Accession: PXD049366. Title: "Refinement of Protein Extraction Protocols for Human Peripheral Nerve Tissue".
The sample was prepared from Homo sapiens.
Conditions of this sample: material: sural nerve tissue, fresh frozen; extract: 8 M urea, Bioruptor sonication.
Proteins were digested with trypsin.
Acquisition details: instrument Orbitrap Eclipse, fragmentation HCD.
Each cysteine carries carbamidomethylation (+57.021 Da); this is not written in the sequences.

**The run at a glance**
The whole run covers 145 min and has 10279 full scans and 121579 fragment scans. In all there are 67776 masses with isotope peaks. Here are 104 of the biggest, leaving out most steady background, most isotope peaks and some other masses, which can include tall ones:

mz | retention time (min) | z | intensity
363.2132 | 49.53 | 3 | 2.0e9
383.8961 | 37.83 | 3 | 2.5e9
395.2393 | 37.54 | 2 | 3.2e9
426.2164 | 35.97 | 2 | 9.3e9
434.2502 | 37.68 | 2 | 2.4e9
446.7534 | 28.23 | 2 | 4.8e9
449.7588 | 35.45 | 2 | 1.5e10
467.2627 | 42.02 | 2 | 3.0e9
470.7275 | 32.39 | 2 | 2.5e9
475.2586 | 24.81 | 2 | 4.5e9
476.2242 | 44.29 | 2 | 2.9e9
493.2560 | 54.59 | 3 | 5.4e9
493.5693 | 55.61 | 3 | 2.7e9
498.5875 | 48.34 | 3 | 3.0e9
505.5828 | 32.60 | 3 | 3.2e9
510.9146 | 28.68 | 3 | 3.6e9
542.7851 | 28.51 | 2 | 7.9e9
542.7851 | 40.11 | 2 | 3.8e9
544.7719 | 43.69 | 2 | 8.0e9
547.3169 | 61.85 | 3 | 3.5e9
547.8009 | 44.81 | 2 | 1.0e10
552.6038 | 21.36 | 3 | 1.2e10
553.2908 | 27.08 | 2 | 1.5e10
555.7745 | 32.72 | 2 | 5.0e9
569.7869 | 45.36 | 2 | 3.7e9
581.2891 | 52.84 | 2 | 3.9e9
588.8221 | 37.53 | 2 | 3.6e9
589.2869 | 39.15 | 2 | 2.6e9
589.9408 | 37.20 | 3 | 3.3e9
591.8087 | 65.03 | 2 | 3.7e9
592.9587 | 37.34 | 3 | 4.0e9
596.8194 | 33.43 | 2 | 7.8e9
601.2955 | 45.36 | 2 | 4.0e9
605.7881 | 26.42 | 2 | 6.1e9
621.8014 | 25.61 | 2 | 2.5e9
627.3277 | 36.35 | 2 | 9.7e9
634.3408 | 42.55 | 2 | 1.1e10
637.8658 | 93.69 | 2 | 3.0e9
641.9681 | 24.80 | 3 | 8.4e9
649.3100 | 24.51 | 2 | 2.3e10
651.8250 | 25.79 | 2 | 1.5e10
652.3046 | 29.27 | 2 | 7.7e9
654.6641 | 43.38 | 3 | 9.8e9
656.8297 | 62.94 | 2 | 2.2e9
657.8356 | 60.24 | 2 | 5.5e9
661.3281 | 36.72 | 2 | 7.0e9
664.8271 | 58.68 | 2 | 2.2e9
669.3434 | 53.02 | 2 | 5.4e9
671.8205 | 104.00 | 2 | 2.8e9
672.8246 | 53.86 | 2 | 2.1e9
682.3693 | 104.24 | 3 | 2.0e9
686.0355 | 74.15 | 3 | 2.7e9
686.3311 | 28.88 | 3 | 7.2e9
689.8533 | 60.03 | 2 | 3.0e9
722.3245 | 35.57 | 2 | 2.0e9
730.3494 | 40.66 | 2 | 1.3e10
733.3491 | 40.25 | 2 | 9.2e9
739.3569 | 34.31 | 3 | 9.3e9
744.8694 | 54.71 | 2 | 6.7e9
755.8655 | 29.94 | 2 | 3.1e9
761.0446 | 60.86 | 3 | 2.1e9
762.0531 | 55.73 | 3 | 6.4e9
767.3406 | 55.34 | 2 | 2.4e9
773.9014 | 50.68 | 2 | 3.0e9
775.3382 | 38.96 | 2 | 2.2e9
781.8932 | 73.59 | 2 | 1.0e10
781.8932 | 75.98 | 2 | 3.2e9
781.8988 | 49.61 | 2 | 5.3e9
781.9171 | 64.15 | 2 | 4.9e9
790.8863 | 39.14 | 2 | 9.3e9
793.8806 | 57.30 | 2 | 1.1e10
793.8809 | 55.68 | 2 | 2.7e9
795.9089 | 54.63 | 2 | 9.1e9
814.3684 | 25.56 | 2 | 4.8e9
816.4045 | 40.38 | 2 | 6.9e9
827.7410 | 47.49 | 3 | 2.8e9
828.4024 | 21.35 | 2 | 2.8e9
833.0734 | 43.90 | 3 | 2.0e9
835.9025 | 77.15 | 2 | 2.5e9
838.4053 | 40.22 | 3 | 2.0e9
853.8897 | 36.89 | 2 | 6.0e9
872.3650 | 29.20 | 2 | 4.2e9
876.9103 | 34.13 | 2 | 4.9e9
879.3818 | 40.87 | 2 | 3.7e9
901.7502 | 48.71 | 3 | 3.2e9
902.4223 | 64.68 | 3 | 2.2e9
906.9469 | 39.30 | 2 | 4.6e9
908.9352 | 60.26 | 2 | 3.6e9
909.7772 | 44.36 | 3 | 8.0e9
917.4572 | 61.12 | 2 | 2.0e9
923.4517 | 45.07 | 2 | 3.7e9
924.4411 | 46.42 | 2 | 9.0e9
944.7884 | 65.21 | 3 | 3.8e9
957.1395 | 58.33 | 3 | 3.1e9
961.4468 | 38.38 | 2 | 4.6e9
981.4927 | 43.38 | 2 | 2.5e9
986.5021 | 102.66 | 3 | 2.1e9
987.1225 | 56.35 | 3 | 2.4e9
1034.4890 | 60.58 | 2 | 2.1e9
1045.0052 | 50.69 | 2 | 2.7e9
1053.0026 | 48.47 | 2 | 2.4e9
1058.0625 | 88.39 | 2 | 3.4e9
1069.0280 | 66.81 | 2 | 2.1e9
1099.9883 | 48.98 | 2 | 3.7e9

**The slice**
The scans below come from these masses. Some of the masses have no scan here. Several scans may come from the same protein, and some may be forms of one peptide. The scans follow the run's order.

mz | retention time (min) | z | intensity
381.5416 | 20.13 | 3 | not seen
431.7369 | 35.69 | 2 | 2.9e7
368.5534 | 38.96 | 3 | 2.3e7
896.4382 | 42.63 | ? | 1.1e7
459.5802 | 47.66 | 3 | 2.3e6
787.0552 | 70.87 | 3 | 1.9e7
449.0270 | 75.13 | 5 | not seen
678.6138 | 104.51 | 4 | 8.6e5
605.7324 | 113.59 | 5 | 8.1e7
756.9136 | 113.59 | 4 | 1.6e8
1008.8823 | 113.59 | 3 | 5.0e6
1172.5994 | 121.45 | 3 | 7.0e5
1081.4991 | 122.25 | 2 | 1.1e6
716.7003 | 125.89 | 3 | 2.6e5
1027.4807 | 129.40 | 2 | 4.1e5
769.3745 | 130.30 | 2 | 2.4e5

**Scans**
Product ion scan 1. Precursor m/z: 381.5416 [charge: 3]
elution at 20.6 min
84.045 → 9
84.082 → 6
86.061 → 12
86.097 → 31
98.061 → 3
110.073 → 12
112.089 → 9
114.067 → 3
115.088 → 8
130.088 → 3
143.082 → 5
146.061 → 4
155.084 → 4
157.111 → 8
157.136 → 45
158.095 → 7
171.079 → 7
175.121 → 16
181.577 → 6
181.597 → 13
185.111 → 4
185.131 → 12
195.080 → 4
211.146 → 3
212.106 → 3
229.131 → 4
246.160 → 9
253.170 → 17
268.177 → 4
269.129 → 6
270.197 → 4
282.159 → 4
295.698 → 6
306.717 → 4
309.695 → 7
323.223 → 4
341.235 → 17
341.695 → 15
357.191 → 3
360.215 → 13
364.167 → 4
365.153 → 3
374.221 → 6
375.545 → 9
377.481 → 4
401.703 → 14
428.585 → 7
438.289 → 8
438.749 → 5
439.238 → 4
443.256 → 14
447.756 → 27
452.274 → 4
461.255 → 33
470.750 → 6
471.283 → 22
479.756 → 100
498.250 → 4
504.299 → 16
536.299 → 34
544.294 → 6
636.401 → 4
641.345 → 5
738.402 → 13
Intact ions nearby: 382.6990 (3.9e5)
Peptide candidates: {"ALRPPM[+15.9949]SQAR": "near certain"}
Labelled peaks:
imm. Q-NH3	84.045
imm. L/I	86.097
imm. R-NH3	112.089
y1-H2O	157.111
a2	157.136
y1-NH3	158.095
y1	175.121
b2	185.131
y2-NH3	229.131
y2	246.160
b5^2	268.177
int(LR)	270.197
b3-H2O	323.223
b3	341.235
b6^2	341.695
y3-NH3	357.191
p-CH4SO^3	360.215
y3	374.221
p-H2O^3	375.545
y7^2	401.703
b4	438.289
y8-CH4SO^2	447.756
y4	461.255
y8-H2O^2	470.750
y8^2	479.756
y9-CH4SO^2	504.299
y9^2	536.299
y5-CH4SO	544.294
y6-CH4SO	641.345
y7-CH4SO	738.402

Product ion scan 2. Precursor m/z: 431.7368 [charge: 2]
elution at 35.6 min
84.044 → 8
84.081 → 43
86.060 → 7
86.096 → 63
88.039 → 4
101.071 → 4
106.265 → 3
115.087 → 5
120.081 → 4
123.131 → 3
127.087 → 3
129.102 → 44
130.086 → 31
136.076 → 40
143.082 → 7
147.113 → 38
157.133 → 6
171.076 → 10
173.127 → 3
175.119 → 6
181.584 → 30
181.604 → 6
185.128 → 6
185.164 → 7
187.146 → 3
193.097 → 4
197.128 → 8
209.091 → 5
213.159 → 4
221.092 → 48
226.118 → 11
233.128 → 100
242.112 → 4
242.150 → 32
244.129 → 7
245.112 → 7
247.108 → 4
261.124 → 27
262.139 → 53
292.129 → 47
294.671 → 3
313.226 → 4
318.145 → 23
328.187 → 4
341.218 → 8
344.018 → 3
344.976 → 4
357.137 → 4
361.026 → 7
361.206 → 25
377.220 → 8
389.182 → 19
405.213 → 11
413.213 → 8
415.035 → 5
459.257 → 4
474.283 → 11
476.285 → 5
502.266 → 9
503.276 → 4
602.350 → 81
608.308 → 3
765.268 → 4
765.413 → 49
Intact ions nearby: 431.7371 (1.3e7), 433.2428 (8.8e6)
Peptide candidates: {"PYGALVDK": "near certain"}
Labelled peaks:
imm. K-NH3	84.081
imm. L/I	86.096
imm. D	88.039
y1-H2O	129.102
y1-NH3	130.086
imm. Y	136.076
y1	147.113
int(AL-CO)	157.133
int(AL)	185.128
int(LV-CO)	185.164
int(YG-CO)	193.097
int(LV)	213.159
int(YG)	221.092
a2	233.128
int(GAL)	242.150
y2-H2O	244.129
y2-NH3	245.112
b2	261.124
y2	262.139
int(YGA)	292.129
b3	318.145
int(LVD)	328.187
int(GALV)	341.218
y3	361.206
b4	389.182
int(YGAL)	405.213
b5	502.266
y6	602.350
y7	765.413

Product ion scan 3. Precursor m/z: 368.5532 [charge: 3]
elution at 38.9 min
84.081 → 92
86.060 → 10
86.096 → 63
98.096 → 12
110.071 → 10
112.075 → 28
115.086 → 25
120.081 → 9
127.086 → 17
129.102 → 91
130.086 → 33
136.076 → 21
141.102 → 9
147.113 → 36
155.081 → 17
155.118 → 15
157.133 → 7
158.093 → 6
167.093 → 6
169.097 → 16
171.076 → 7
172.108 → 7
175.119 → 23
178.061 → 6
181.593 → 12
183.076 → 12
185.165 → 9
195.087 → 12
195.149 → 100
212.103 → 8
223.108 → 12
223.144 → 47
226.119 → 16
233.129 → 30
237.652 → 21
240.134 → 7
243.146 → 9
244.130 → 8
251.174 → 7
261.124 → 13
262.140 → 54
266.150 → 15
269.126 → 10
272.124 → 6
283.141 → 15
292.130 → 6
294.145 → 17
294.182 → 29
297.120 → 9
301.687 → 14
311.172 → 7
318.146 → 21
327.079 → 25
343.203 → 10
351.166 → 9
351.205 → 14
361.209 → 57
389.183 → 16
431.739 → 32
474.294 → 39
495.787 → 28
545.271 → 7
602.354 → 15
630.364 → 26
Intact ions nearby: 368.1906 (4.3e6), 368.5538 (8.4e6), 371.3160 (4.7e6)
Against scan 2, the neutral mass is about 241.18 Da heavier. Shared peaks include scan 2's y1, y2, y3 and y6. Moved by the same mass: scan 2's b4 to 630.364 (b6 here).
Peptide candidates: {"LKPYGALVDK": "near certain"}
Labelled peaks:
imm. K-NH3	84.081
imm. L/I	86.096
y1-H2O	129.102
y1-NH3	130.086
imm. Y	136.076
y1	147.113
y4^2	237.652
y2-H2O	244.130
y2	262.140
int(YGA)	292.130
int(PYG)	318.146
y3-H2O	343.203
y3	361.209
int(PYGA)	389.183
y8^2	431.739
y4	474.294
y9^2	495.787
y6	602.354
b6	630.364

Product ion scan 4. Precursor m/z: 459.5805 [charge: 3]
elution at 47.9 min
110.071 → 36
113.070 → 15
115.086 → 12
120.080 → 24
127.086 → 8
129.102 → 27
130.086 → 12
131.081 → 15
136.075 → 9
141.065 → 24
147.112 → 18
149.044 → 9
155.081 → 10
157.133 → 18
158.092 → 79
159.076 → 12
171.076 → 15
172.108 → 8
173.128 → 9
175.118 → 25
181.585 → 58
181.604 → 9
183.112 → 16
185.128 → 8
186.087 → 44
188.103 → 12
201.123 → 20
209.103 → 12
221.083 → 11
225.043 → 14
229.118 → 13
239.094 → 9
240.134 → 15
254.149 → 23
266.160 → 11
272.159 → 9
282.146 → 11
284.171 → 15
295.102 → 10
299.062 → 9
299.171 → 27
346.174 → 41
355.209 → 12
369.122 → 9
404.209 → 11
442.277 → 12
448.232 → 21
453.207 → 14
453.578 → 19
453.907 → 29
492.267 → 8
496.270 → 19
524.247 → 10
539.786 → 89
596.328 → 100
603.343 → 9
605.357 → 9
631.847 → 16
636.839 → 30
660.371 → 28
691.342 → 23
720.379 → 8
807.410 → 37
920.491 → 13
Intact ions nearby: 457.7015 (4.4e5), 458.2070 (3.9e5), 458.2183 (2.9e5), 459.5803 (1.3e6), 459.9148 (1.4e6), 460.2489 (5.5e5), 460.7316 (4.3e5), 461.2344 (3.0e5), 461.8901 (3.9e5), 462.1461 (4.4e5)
Peptide candidates: {"NALSALSDLHAHK": "near certain"}
Labelled peaks:
imm. H	110.071
y1-H2O	129.102
y1-NH3	130.086
int(SA-CO)	131.081
int(SA-H2O)	141.065
y1	147.112
int(AL-CO)	157.133
a2	158.092
int(SA)	159.076
int(LS-CO)	173.128
int(LS-H2O)	183.112
int(AL)	185.128
b2	186.087
int(LS)	201.123
int(HA)	209.103
int(DL)	229.118
int(ALS-H2O)	254.149
y2-H2O	266.160
int(ALS)	272.159
b3-NH3	282.146
y2	284.171
b3	299.171
y3	355.209
y7^2	404.209
int(SDLH)	453.207
p-H2O^3	453.578
p-NH3^3	453.907
y4	492.267
y9^2	496.270
y10^2	539.786
y11^2	596.328
y5	605.357
y12^2	631.847
y6	720.379
y7	807.410
y8	920.491

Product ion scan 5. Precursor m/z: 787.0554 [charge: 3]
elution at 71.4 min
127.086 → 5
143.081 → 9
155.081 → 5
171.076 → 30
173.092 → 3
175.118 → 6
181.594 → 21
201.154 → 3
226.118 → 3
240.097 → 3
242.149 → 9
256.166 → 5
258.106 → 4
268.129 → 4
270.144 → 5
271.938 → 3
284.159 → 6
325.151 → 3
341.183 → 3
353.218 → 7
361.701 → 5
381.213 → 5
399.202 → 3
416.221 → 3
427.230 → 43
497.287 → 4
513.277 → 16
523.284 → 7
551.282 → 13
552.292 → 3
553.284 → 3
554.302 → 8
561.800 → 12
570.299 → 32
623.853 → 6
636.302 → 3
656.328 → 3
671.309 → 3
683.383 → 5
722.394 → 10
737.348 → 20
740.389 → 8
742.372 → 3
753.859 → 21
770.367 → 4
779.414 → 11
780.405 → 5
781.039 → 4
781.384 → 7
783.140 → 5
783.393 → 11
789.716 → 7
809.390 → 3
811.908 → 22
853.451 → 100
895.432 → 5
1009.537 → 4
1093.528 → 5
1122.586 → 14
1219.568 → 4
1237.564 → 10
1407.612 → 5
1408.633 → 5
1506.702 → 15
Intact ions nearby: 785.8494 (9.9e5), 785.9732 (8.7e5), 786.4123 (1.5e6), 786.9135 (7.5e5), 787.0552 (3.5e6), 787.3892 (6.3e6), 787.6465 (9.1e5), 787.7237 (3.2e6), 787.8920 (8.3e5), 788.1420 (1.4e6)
Peptide candidates: {"GEP[+15.9949]GPP[+15.9949]GLP[+15.9949]GSVGSP[+15.9949]GVP[+15.9949]GIGPP[+15.9949]GAR": "long shot"}
Labelled peaks:
int(GP-CO)	127.086
int(P[+15.9949]G-CO)	143.081
int(GP)	155.081
int(P[+15.9949]G)	171.076
y1	175.118
int(P[+15.9949]GS-H2O)	240.097
int(P[+15.9949]GS)	258.106
int(P[+15.9949]GP)	268.129
int(P[+15.9949]GV)	270.144
int(P[+15.9949]GL)	284.159
int(GPP[+15.9949]G)	325.151
int(GLP[+15.9949]G)	341.183
int(PP[+15.9949]GL)	381.213
y4-NH3	399.202
y4	416.221
y9^2	427.230
y5	513.277
int(P[+15.9949]GPP[+15.9949]GL)	551.282
y12-NH3^2	553.284
y12^2	561.800
y6	570.299
y7	683.383
b8	737.348
p-NH3^3	781.384
y18^2	811.908
y9	853.451
y11	1009.537
y12	1122.586
b14-H2O	1219.568
b14	1237.564
b17	1506.702

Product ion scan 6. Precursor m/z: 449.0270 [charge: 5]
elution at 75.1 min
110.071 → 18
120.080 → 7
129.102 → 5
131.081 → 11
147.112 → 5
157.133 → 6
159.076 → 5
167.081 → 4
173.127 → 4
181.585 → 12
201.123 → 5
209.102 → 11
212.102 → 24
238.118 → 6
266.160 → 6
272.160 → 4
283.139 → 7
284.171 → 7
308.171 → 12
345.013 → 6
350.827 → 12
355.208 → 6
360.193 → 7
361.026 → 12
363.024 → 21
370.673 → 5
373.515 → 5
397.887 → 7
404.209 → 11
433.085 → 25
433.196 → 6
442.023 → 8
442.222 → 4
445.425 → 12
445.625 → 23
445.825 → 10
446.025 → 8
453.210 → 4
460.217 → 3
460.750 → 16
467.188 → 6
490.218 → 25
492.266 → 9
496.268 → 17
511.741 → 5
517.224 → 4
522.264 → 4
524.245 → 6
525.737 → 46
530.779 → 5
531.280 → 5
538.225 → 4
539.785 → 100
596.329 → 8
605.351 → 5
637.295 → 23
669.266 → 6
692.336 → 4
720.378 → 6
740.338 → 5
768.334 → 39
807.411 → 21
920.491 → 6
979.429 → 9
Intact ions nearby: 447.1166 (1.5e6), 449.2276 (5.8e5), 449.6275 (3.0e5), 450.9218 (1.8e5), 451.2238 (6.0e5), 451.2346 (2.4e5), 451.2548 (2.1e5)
Relative to scan 4, the neutral mass is about 864.38 Da heavier. The peaks in common include scan 4's y5, y6, y7, y7^2, y8, y9^2, y10^2 and y11^2.
Peptide candidates: {"VAHVDDMPNALSALSDLHAHK": "near certain"}
Labelled peaks:
imm. H	110.071
y1-H2O	129.102
int(SA-CO)	131.081
y1	147.112
int(SA)	159.076
int(LS-CO)	173.127
int(LS)	201.123
int(AH)	209.102
int(PN)	212.102
y2-H2O	266.160
int(ALS)	272.160
int(PNA)	283.139
y2	284.171
b3	308.171
y3	355.208
y10^3	360.193
y11^3	397.887
y7^2	404.209
b8^2	433.196
p-H2O^5	445.425
p-NH3^5	445.625
p-NH3^5 isotope	445.825
p-NH3^5 2nd isotope	446.025
int(SDLH)	453.210
y8^2	460.750
int(HVDD)	467.188
b9^2	490.218
y4	492.266
y9^2	496.268
b10-NH3^2	517.224
b5	522.264
b10^2	525.737
y10-H2O^2	530.779
y10-H2O^2 isotope	531.280
y10^2	539.785
y11^2	596.329
y5	605.351
b6	637.295
y6	720.378
a7	740.338
b7	768.334
y7	807.411
y8	920.491
b9	979.429

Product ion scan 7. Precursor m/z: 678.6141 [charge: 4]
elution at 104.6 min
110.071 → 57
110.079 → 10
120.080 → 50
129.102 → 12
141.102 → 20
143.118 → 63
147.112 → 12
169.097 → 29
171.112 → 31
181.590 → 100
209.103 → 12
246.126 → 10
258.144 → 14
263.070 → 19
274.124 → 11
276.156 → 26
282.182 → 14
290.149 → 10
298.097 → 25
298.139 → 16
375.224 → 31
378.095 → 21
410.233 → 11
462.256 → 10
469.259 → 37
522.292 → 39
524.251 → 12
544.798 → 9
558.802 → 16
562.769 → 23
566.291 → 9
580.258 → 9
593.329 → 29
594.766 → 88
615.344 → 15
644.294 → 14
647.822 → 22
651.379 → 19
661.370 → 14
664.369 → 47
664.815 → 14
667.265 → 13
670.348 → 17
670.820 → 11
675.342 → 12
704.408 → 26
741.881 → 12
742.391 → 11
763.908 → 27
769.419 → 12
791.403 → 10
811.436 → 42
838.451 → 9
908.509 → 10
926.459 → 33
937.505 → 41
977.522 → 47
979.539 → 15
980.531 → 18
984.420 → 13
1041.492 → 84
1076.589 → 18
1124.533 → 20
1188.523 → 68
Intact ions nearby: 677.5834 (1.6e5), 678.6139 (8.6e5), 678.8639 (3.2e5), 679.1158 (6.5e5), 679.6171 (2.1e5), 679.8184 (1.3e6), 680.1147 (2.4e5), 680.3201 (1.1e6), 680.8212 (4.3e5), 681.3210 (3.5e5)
Peptide candidates: {"HCLLVTLAAHLPAEFTPAVHASLDK": "near certain"}
Labelled peaks:
imm. H	110.071
imm. F	120.080
y1-H2O	129.102
y1	147.112
y5-H2O^2	258.144
int(LPA)	282.182
b2	298.097
int(PAE)	298.139
y3	375.224
b7-H2O^2	410.233
y4	462.256
y9^2	469.259
b10^2	558.802
b11^2	615.344
y6	670.348
y14^2	741.881
b14^2	763.908
y7	769.419
b8	908.509
y9	937.505
b9	979.539

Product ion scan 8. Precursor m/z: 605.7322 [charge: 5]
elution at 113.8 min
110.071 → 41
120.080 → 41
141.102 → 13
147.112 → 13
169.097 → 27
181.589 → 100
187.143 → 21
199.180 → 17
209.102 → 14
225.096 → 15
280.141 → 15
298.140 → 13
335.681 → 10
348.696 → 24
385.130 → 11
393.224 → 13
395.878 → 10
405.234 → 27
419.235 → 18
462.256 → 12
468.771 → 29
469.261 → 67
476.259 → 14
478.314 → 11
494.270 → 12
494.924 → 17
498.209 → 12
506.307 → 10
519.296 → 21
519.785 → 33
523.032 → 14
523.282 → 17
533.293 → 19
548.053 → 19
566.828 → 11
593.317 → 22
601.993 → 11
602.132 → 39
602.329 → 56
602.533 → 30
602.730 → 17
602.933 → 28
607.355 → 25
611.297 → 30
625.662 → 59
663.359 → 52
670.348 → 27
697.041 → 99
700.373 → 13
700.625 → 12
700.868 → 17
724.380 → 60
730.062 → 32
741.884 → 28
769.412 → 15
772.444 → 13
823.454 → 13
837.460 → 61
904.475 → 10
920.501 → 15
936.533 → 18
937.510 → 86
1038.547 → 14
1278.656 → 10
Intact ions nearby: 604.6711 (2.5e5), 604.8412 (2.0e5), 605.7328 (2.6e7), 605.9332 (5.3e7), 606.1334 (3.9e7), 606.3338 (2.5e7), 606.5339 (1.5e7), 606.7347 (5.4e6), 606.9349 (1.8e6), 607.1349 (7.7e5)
Compared with scan 7, this peptide measures about 313.20 Da heavier. Shared peaks include that scan's y1, y4, y6, y7, y9, y9^2 and y14^2. Shifted by that mass, divided by the ion's charge: scan 7's b2 to 611.297 (b5 here), b14^2 to 920.501 (b17^2 here).
Peptide candidates: {"LLSHCLLVTLAAHLPAEFTPAVHASLDK": "near certain"}
Labelled peaks:
imm. H	110.071
imm. F	120.080
int(PA-CO)	141.102
y1	147.112
int(PA)	169.097
a2	199.180
int(AH)	209.102
int(SH)	225.096
int(AAH)	280.141
int(PAE)	298.140
y6^2	335.681
int(SHC)	385.130
int(LAAH)	393.224
y11^3	395.878
b7^2	419.235
y4	462.256
b8^2	468.771
y9^2	469.261
int(PAVHA)	476.259
y14^3	494.924
int(LSHC)	498.209
b9^2	519.296
y10^2	519.785
y5	533.293
b10-H2O^2	566.828
y11^2	593.317
p-H2O^5	602.132
p-NH3^5	602.329
p-NH3^5 isotope	602.533
p-NH3^5 2nd isotope	602.730
p-NH3^5 3rd isotope	602.933
b5	611.297
y18^3	625.662
y19^3	663.359
y6	670.348
y20^3	697.041
b6	724.380
y21^3	730.062
y14^2	741.884
y7	769.412
b7	837.460
y25^3	904.475
b17^2	920.501
b8	936.533
y9	937.510
y10	1038.547

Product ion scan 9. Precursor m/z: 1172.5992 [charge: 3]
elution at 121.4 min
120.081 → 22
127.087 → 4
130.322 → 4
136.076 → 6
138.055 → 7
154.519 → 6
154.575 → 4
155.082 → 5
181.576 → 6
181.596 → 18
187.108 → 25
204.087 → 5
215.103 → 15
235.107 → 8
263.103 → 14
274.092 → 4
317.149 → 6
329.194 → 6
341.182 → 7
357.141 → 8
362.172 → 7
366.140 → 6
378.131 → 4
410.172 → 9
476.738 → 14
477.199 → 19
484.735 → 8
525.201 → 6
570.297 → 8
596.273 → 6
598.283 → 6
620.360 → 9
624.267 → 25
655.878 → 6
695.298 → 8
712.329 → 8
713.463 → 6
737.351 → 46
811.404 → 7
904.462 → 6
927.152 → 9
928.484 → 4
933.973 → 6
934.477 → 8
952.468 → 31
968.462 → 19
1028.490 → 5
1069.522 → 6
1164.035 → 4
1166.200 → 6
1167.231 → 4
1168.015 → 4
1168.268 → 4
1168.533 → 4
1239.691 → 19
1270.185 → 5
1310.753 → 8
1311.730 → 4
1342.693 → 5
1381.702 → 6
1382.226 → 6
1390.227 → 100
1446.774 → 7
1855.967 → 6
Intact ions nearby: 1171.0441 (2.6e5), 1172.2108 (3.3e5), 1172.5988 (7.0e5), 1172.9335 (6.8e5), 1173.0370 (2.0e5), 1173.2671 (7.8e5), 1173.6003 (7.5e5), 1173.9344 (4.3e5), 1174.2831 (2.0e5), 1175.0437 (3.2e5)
Peptide candidates: {"DVFDFIPGSDQLNVISCQGLAPSQ[+0.9840]GRPGLSLVK": "very likely"}
Labelled peaks:
imm. F	120.081
int(PG-CO)	127.087
int(PG)	155.082
a2	187.108
b2	215.103
int(FD-CO)	235.107
int(FD)	263.103
int(PGSD)	357.141
b3	362.172
int(FDF)	410.172
b4	477.199
a5	596.273
int(PGSDQL)	598.283
y12^2	620.360
b5	624.267
y13^2	655.878
y7	713.463
b6	737.351
y18^2	928.484
y12	1239.691
y13	1310.753
y27-NH3^2	1381.702
y27^2	1390.227
y28^2	1446.774
y18	1855.967

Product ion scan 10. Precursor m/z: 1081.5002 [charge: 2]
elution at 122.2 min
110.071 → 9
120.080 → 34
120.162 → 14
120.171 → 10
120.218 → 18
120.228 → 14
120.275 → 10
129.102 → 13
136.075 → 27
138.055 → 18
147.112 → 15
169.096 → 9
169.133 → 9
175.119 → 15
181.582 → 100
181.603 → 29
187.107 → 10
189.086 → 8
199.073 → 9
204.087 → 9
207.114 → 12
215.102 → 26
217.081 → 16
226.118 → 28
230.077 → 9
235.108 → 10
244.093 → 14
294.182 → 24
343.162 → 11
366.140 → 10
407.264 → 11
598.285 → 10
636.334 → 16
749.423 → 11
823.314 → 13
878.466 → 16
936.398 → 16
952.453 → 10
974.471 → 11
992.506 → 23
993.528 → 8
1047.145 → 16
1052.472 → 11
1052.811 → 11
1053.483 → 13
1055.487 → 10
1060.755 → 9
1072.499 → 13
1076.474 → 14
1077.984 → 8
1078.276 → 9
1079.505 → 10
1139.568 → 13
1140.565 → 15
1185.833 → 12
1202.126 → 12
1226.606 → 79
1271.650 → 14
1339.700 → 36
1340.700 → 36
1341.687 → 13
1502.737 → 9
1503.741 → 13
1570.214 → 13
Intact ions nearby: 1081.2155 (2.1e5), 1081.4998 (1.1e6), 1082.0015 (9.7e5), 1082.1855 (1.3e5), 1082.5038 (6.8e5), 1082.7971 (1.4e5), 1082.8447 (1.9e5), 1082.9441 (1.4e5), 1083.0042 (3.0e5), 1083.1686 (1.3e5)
Peptide candidates: {"VDTDGN[+0.9840]GYISFNELNDLFK": "very likely"}
Labelled peaks:
imm. F	120.080
y1-H2O	129.102
imm. Y	136.075
y1	147.112
a2	187.107
b2	215.102
int(GN[+0.9840]G)	230.077
y2	294.182
int(LND)	343.162
y3	407.264
y5	636.334
y6	749.423
b8	823.314
y7	878.466
b9	936.398
y17^2	974.471
y8	992.506
p-H2O^2	1072.499
y9	1139.568
y9 isotope	1140.565
y10	1226.606
y11	1339.700
y11 isotope	1340.700
y12	1502.737
y12 isotope	1503.741

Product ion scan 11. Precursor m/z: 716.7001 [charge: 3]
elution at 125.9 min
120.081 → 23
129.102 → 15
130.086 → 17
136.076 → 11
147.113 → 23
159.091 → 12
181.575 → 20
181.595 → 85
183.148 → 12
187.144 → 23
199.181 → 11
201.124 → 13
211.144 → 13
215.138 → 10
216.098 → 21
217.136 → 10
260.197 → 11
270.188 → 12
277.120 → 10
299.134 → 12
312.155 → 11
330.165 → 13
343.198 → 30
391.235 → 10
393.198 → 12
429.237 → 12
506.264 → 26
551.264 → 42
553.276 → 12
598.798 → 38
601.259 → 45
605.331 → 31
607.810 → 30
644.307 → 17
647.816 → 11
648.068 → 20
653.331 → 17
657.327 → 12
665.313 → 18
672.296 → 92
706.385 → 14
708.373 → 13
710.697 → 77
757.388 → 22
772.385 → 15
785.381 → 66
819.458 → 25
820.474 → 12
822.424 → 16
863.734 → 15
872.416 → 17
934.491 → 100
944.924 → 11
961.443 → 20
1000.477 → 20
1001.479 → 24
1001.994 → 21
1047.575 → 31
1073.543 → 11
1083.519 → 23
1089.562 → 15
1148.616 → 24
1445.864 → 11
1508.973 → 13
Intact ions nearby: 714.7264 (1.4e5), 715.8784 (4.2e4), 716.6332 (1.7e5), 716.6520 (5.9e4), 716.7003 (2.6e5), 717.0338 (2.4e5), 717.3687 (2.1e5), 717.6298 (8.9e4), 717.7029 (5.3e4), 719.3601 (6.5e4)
Peptide candidates: {"RDAEEAISQTIDTIVDMIK": "near certain"}
Labelled peaks:
y1-H2O	129.102
y1-NH3	130.086
y1	147.113
int(TI-CO)	187.144
int(IS)	201.124
int(TI)	215.138
int(SQ)	216.098
y2	260.197
int(TID-H2O)	312.155
int(TID)	330.165
int(QTI)	343.198
y3	391.235
b7^2	393.198
int(DTIV)	429.237
y4	506.264
b10^2	551.264
b11-H2O^2	598.798
b5	601.259
y5	605.331
b11^2	607.810
b12^2	665.313
b6	672.296
p-H2O^3	710.697
a7	757.388
b14^2	772.385
b7	785.381
y7	819.458
b8	872.416
y8	934.491
b9	1000.477
b18^2	1001.479
y9	1047.575
b10-H2O	1083.519
y10	1148.616

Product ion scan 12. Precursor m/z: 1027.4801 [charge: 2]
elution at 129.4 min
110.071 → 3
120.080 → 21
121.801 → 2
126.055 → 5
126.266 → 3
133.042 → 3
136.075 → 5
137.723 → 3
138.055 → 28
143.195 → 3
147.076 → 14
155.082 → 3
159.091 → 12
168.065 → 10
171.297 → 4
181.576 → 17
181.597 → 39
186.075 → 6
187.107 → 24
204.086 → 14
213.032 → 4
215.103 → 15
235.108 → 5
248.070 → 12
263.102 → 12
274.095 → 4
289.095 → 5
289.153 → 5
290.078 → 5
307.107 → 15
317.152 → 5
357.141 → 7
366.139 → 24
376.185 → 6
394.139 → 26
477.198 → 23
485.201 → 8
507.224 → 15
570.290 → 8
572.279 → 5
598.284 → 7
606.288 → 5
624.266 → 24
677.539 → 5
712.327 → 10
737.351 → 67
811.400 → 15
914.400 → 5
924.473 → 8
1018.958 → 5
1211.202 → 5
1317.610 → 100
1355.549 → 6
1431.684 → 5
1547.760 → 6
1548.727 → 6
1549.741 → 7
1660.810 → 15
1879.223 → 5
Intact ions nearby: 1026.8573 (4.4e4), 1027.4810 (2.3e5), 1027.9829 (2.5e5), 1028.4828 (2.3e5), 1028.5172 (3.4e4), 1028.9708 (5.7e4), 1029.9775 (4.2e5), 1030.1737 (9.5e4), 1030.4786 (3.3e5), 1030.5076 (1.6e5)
Compared with scan 9, the neutral mass is about 1461.83 Da lighter. Shared peaks include that scan's b2, b4, b5 and b6. Shifted by that mass: scan 9's y18 to 394.139 (y3 here).
Peptide candidates: {"DVFDFIPGSDQLNVISCQ": "near certain"}
Labelled peaks:
imm. F	120.080
imm. C(cam)	133.042
y1	147.076
int(PG)	155.082
a2	187.107
b2	215.103
int(FD-CO)	235.108
int(SC)	248.070
int(FD)	263.102
y2-H2O	289.095
y2-NH3	290.078
y2	307.107
int(PGSD)	357.141
int(DFI)	376.185
y3	394.139
b4	477.198
int(PGSDQ)	485.201
y4	507.224
int(PGSDQL)	598.284
y5	606.288
b5	624.266
b6	737.351
p-NH3^2	1018.958
y12	1317.610
b15	1660.810

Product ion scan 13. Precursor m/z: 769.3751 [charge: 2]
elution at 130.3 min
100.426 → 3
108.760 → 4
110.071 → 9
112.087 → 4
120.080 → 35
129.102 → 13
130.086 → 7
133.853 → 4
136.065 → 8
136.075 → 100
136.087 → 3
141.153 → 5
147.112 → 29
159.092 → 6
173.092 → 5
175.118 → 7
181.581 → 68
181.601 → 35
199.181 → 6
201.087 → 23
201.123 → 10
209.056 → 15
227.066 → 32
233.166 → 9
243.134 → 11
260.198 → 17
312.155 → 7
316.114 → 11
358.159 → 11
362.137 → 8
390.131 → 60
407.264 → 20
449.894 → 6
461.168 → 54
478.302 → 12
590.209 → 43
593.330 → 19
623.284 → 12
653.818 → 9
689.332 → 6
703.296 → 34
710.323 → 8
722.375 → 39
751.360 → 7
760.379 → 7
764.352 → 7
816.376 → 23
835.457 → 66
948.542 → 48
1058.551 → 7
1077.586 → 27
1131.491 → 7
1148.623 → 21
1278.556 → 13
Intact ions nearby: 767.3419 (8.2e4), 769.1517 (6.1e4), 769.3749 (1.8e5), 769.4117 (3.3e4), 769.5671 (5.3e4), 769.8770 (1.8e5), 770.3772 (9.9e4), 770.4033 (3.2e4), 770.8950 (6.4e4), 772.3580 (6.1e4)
Peptide candidates: {"EN[-17.0265]YAELLEDAFLK": "likely"}
Labelled peaks:
imm. F	120.080
y1-H2O	129.102
y1-NH3	130.086
imm. Y	136.075
y1	147.112
int(AE-CO)	173.092
int(AE)	201.087
b2-H2O	209.056
b2	227.066
int(EL)	243.134
y2	260.198
int(EDA)	316.114
int(LED)	358.159
a3	362.137
b3	390.131
y3	407.264
b4	461.168
y4	478.302
b5	590.209
y5	593.330
b6	703.296
y6	722.375
b7	816.376
y7	835.457
y8	948.542
y9	1077.586
b10	1131.491
y10	1148.623
b11	1278.556

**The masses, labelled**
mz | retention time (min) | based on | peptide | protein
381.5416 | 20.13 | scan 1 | ALRPPM[+15.9949]SQAR | CAPS
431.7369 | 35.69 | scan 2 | PYGALVDK | COL6A1
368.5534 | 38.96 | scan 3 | LKPYGALVDK | COL6A1
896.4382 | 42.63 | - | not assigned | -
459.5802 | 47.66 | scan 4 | NALSALSDLHAHK | HBA1 (or a close relative)
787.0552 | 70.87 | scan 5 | GEP[+15.9949]GPP[+15.9949]GLP[+15.9949]GSVGSP[+15.9949]GVP[+15.9949]GIGPP[+15.9949]GAR (only a guess) | COL4A1, if the peptide is right
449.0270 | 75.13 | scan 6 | VAHVDDMPNALSALSDLHAHK | HBA1 (or a close relative)
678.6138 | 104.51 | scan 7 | HCLLVTLAAHLPAEFTPAVHASLDK | HBA1 (or a close relative)
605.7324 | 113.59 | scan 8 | LLSHCLLVTLAAHLPAEFTPAVHASLDK | HBA1 (or a close relative)
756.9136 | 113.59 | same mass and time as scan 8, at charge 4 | LLSHCLLVTLAAHLPAEFTPAVHASLDK | HBA1 (or a close relative)
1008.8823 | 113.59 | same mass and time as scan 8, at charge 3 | LLSHCLLVTLAAHLPAEFTPAVHASLDK | HBA1 (or a close relative)
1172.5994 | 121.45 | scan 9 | DVFDFIPGSDQLNVISCQGLAPSQ[+0.9840]GRPGLSLVK | COL6A1
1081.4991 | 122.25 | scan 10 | VDTDGN[+0.9840]GYISFNELNDLFK | LCP1
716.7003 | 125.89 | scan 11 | RDAEEAISQTIDTIVDMIK | COL6A1
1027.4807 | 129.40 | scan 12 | DVFDFIPGSDQLNVISCQ | COL6A1
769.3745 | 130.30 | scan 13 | EN[-17.0265]YAELLEDAFLK (uncertain) | COL6A1, if the peptide is right

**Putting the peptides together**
- Scans 2, 3, 9, 11 and 12: 5 peptides of Collagen alpha-1(VI) chain (COL6A1, P12109). These scans cover residues 52-61, 222-240 and 758-790 of its 1028 residues. Scan 13 may belong here too.
- Scans 4, 6, 7 and 8: 4 peptides of Hemoglobin subunit alpha (HBA1, P69905). These scans cover residues 71-91 and 101-128 of its 142 residues.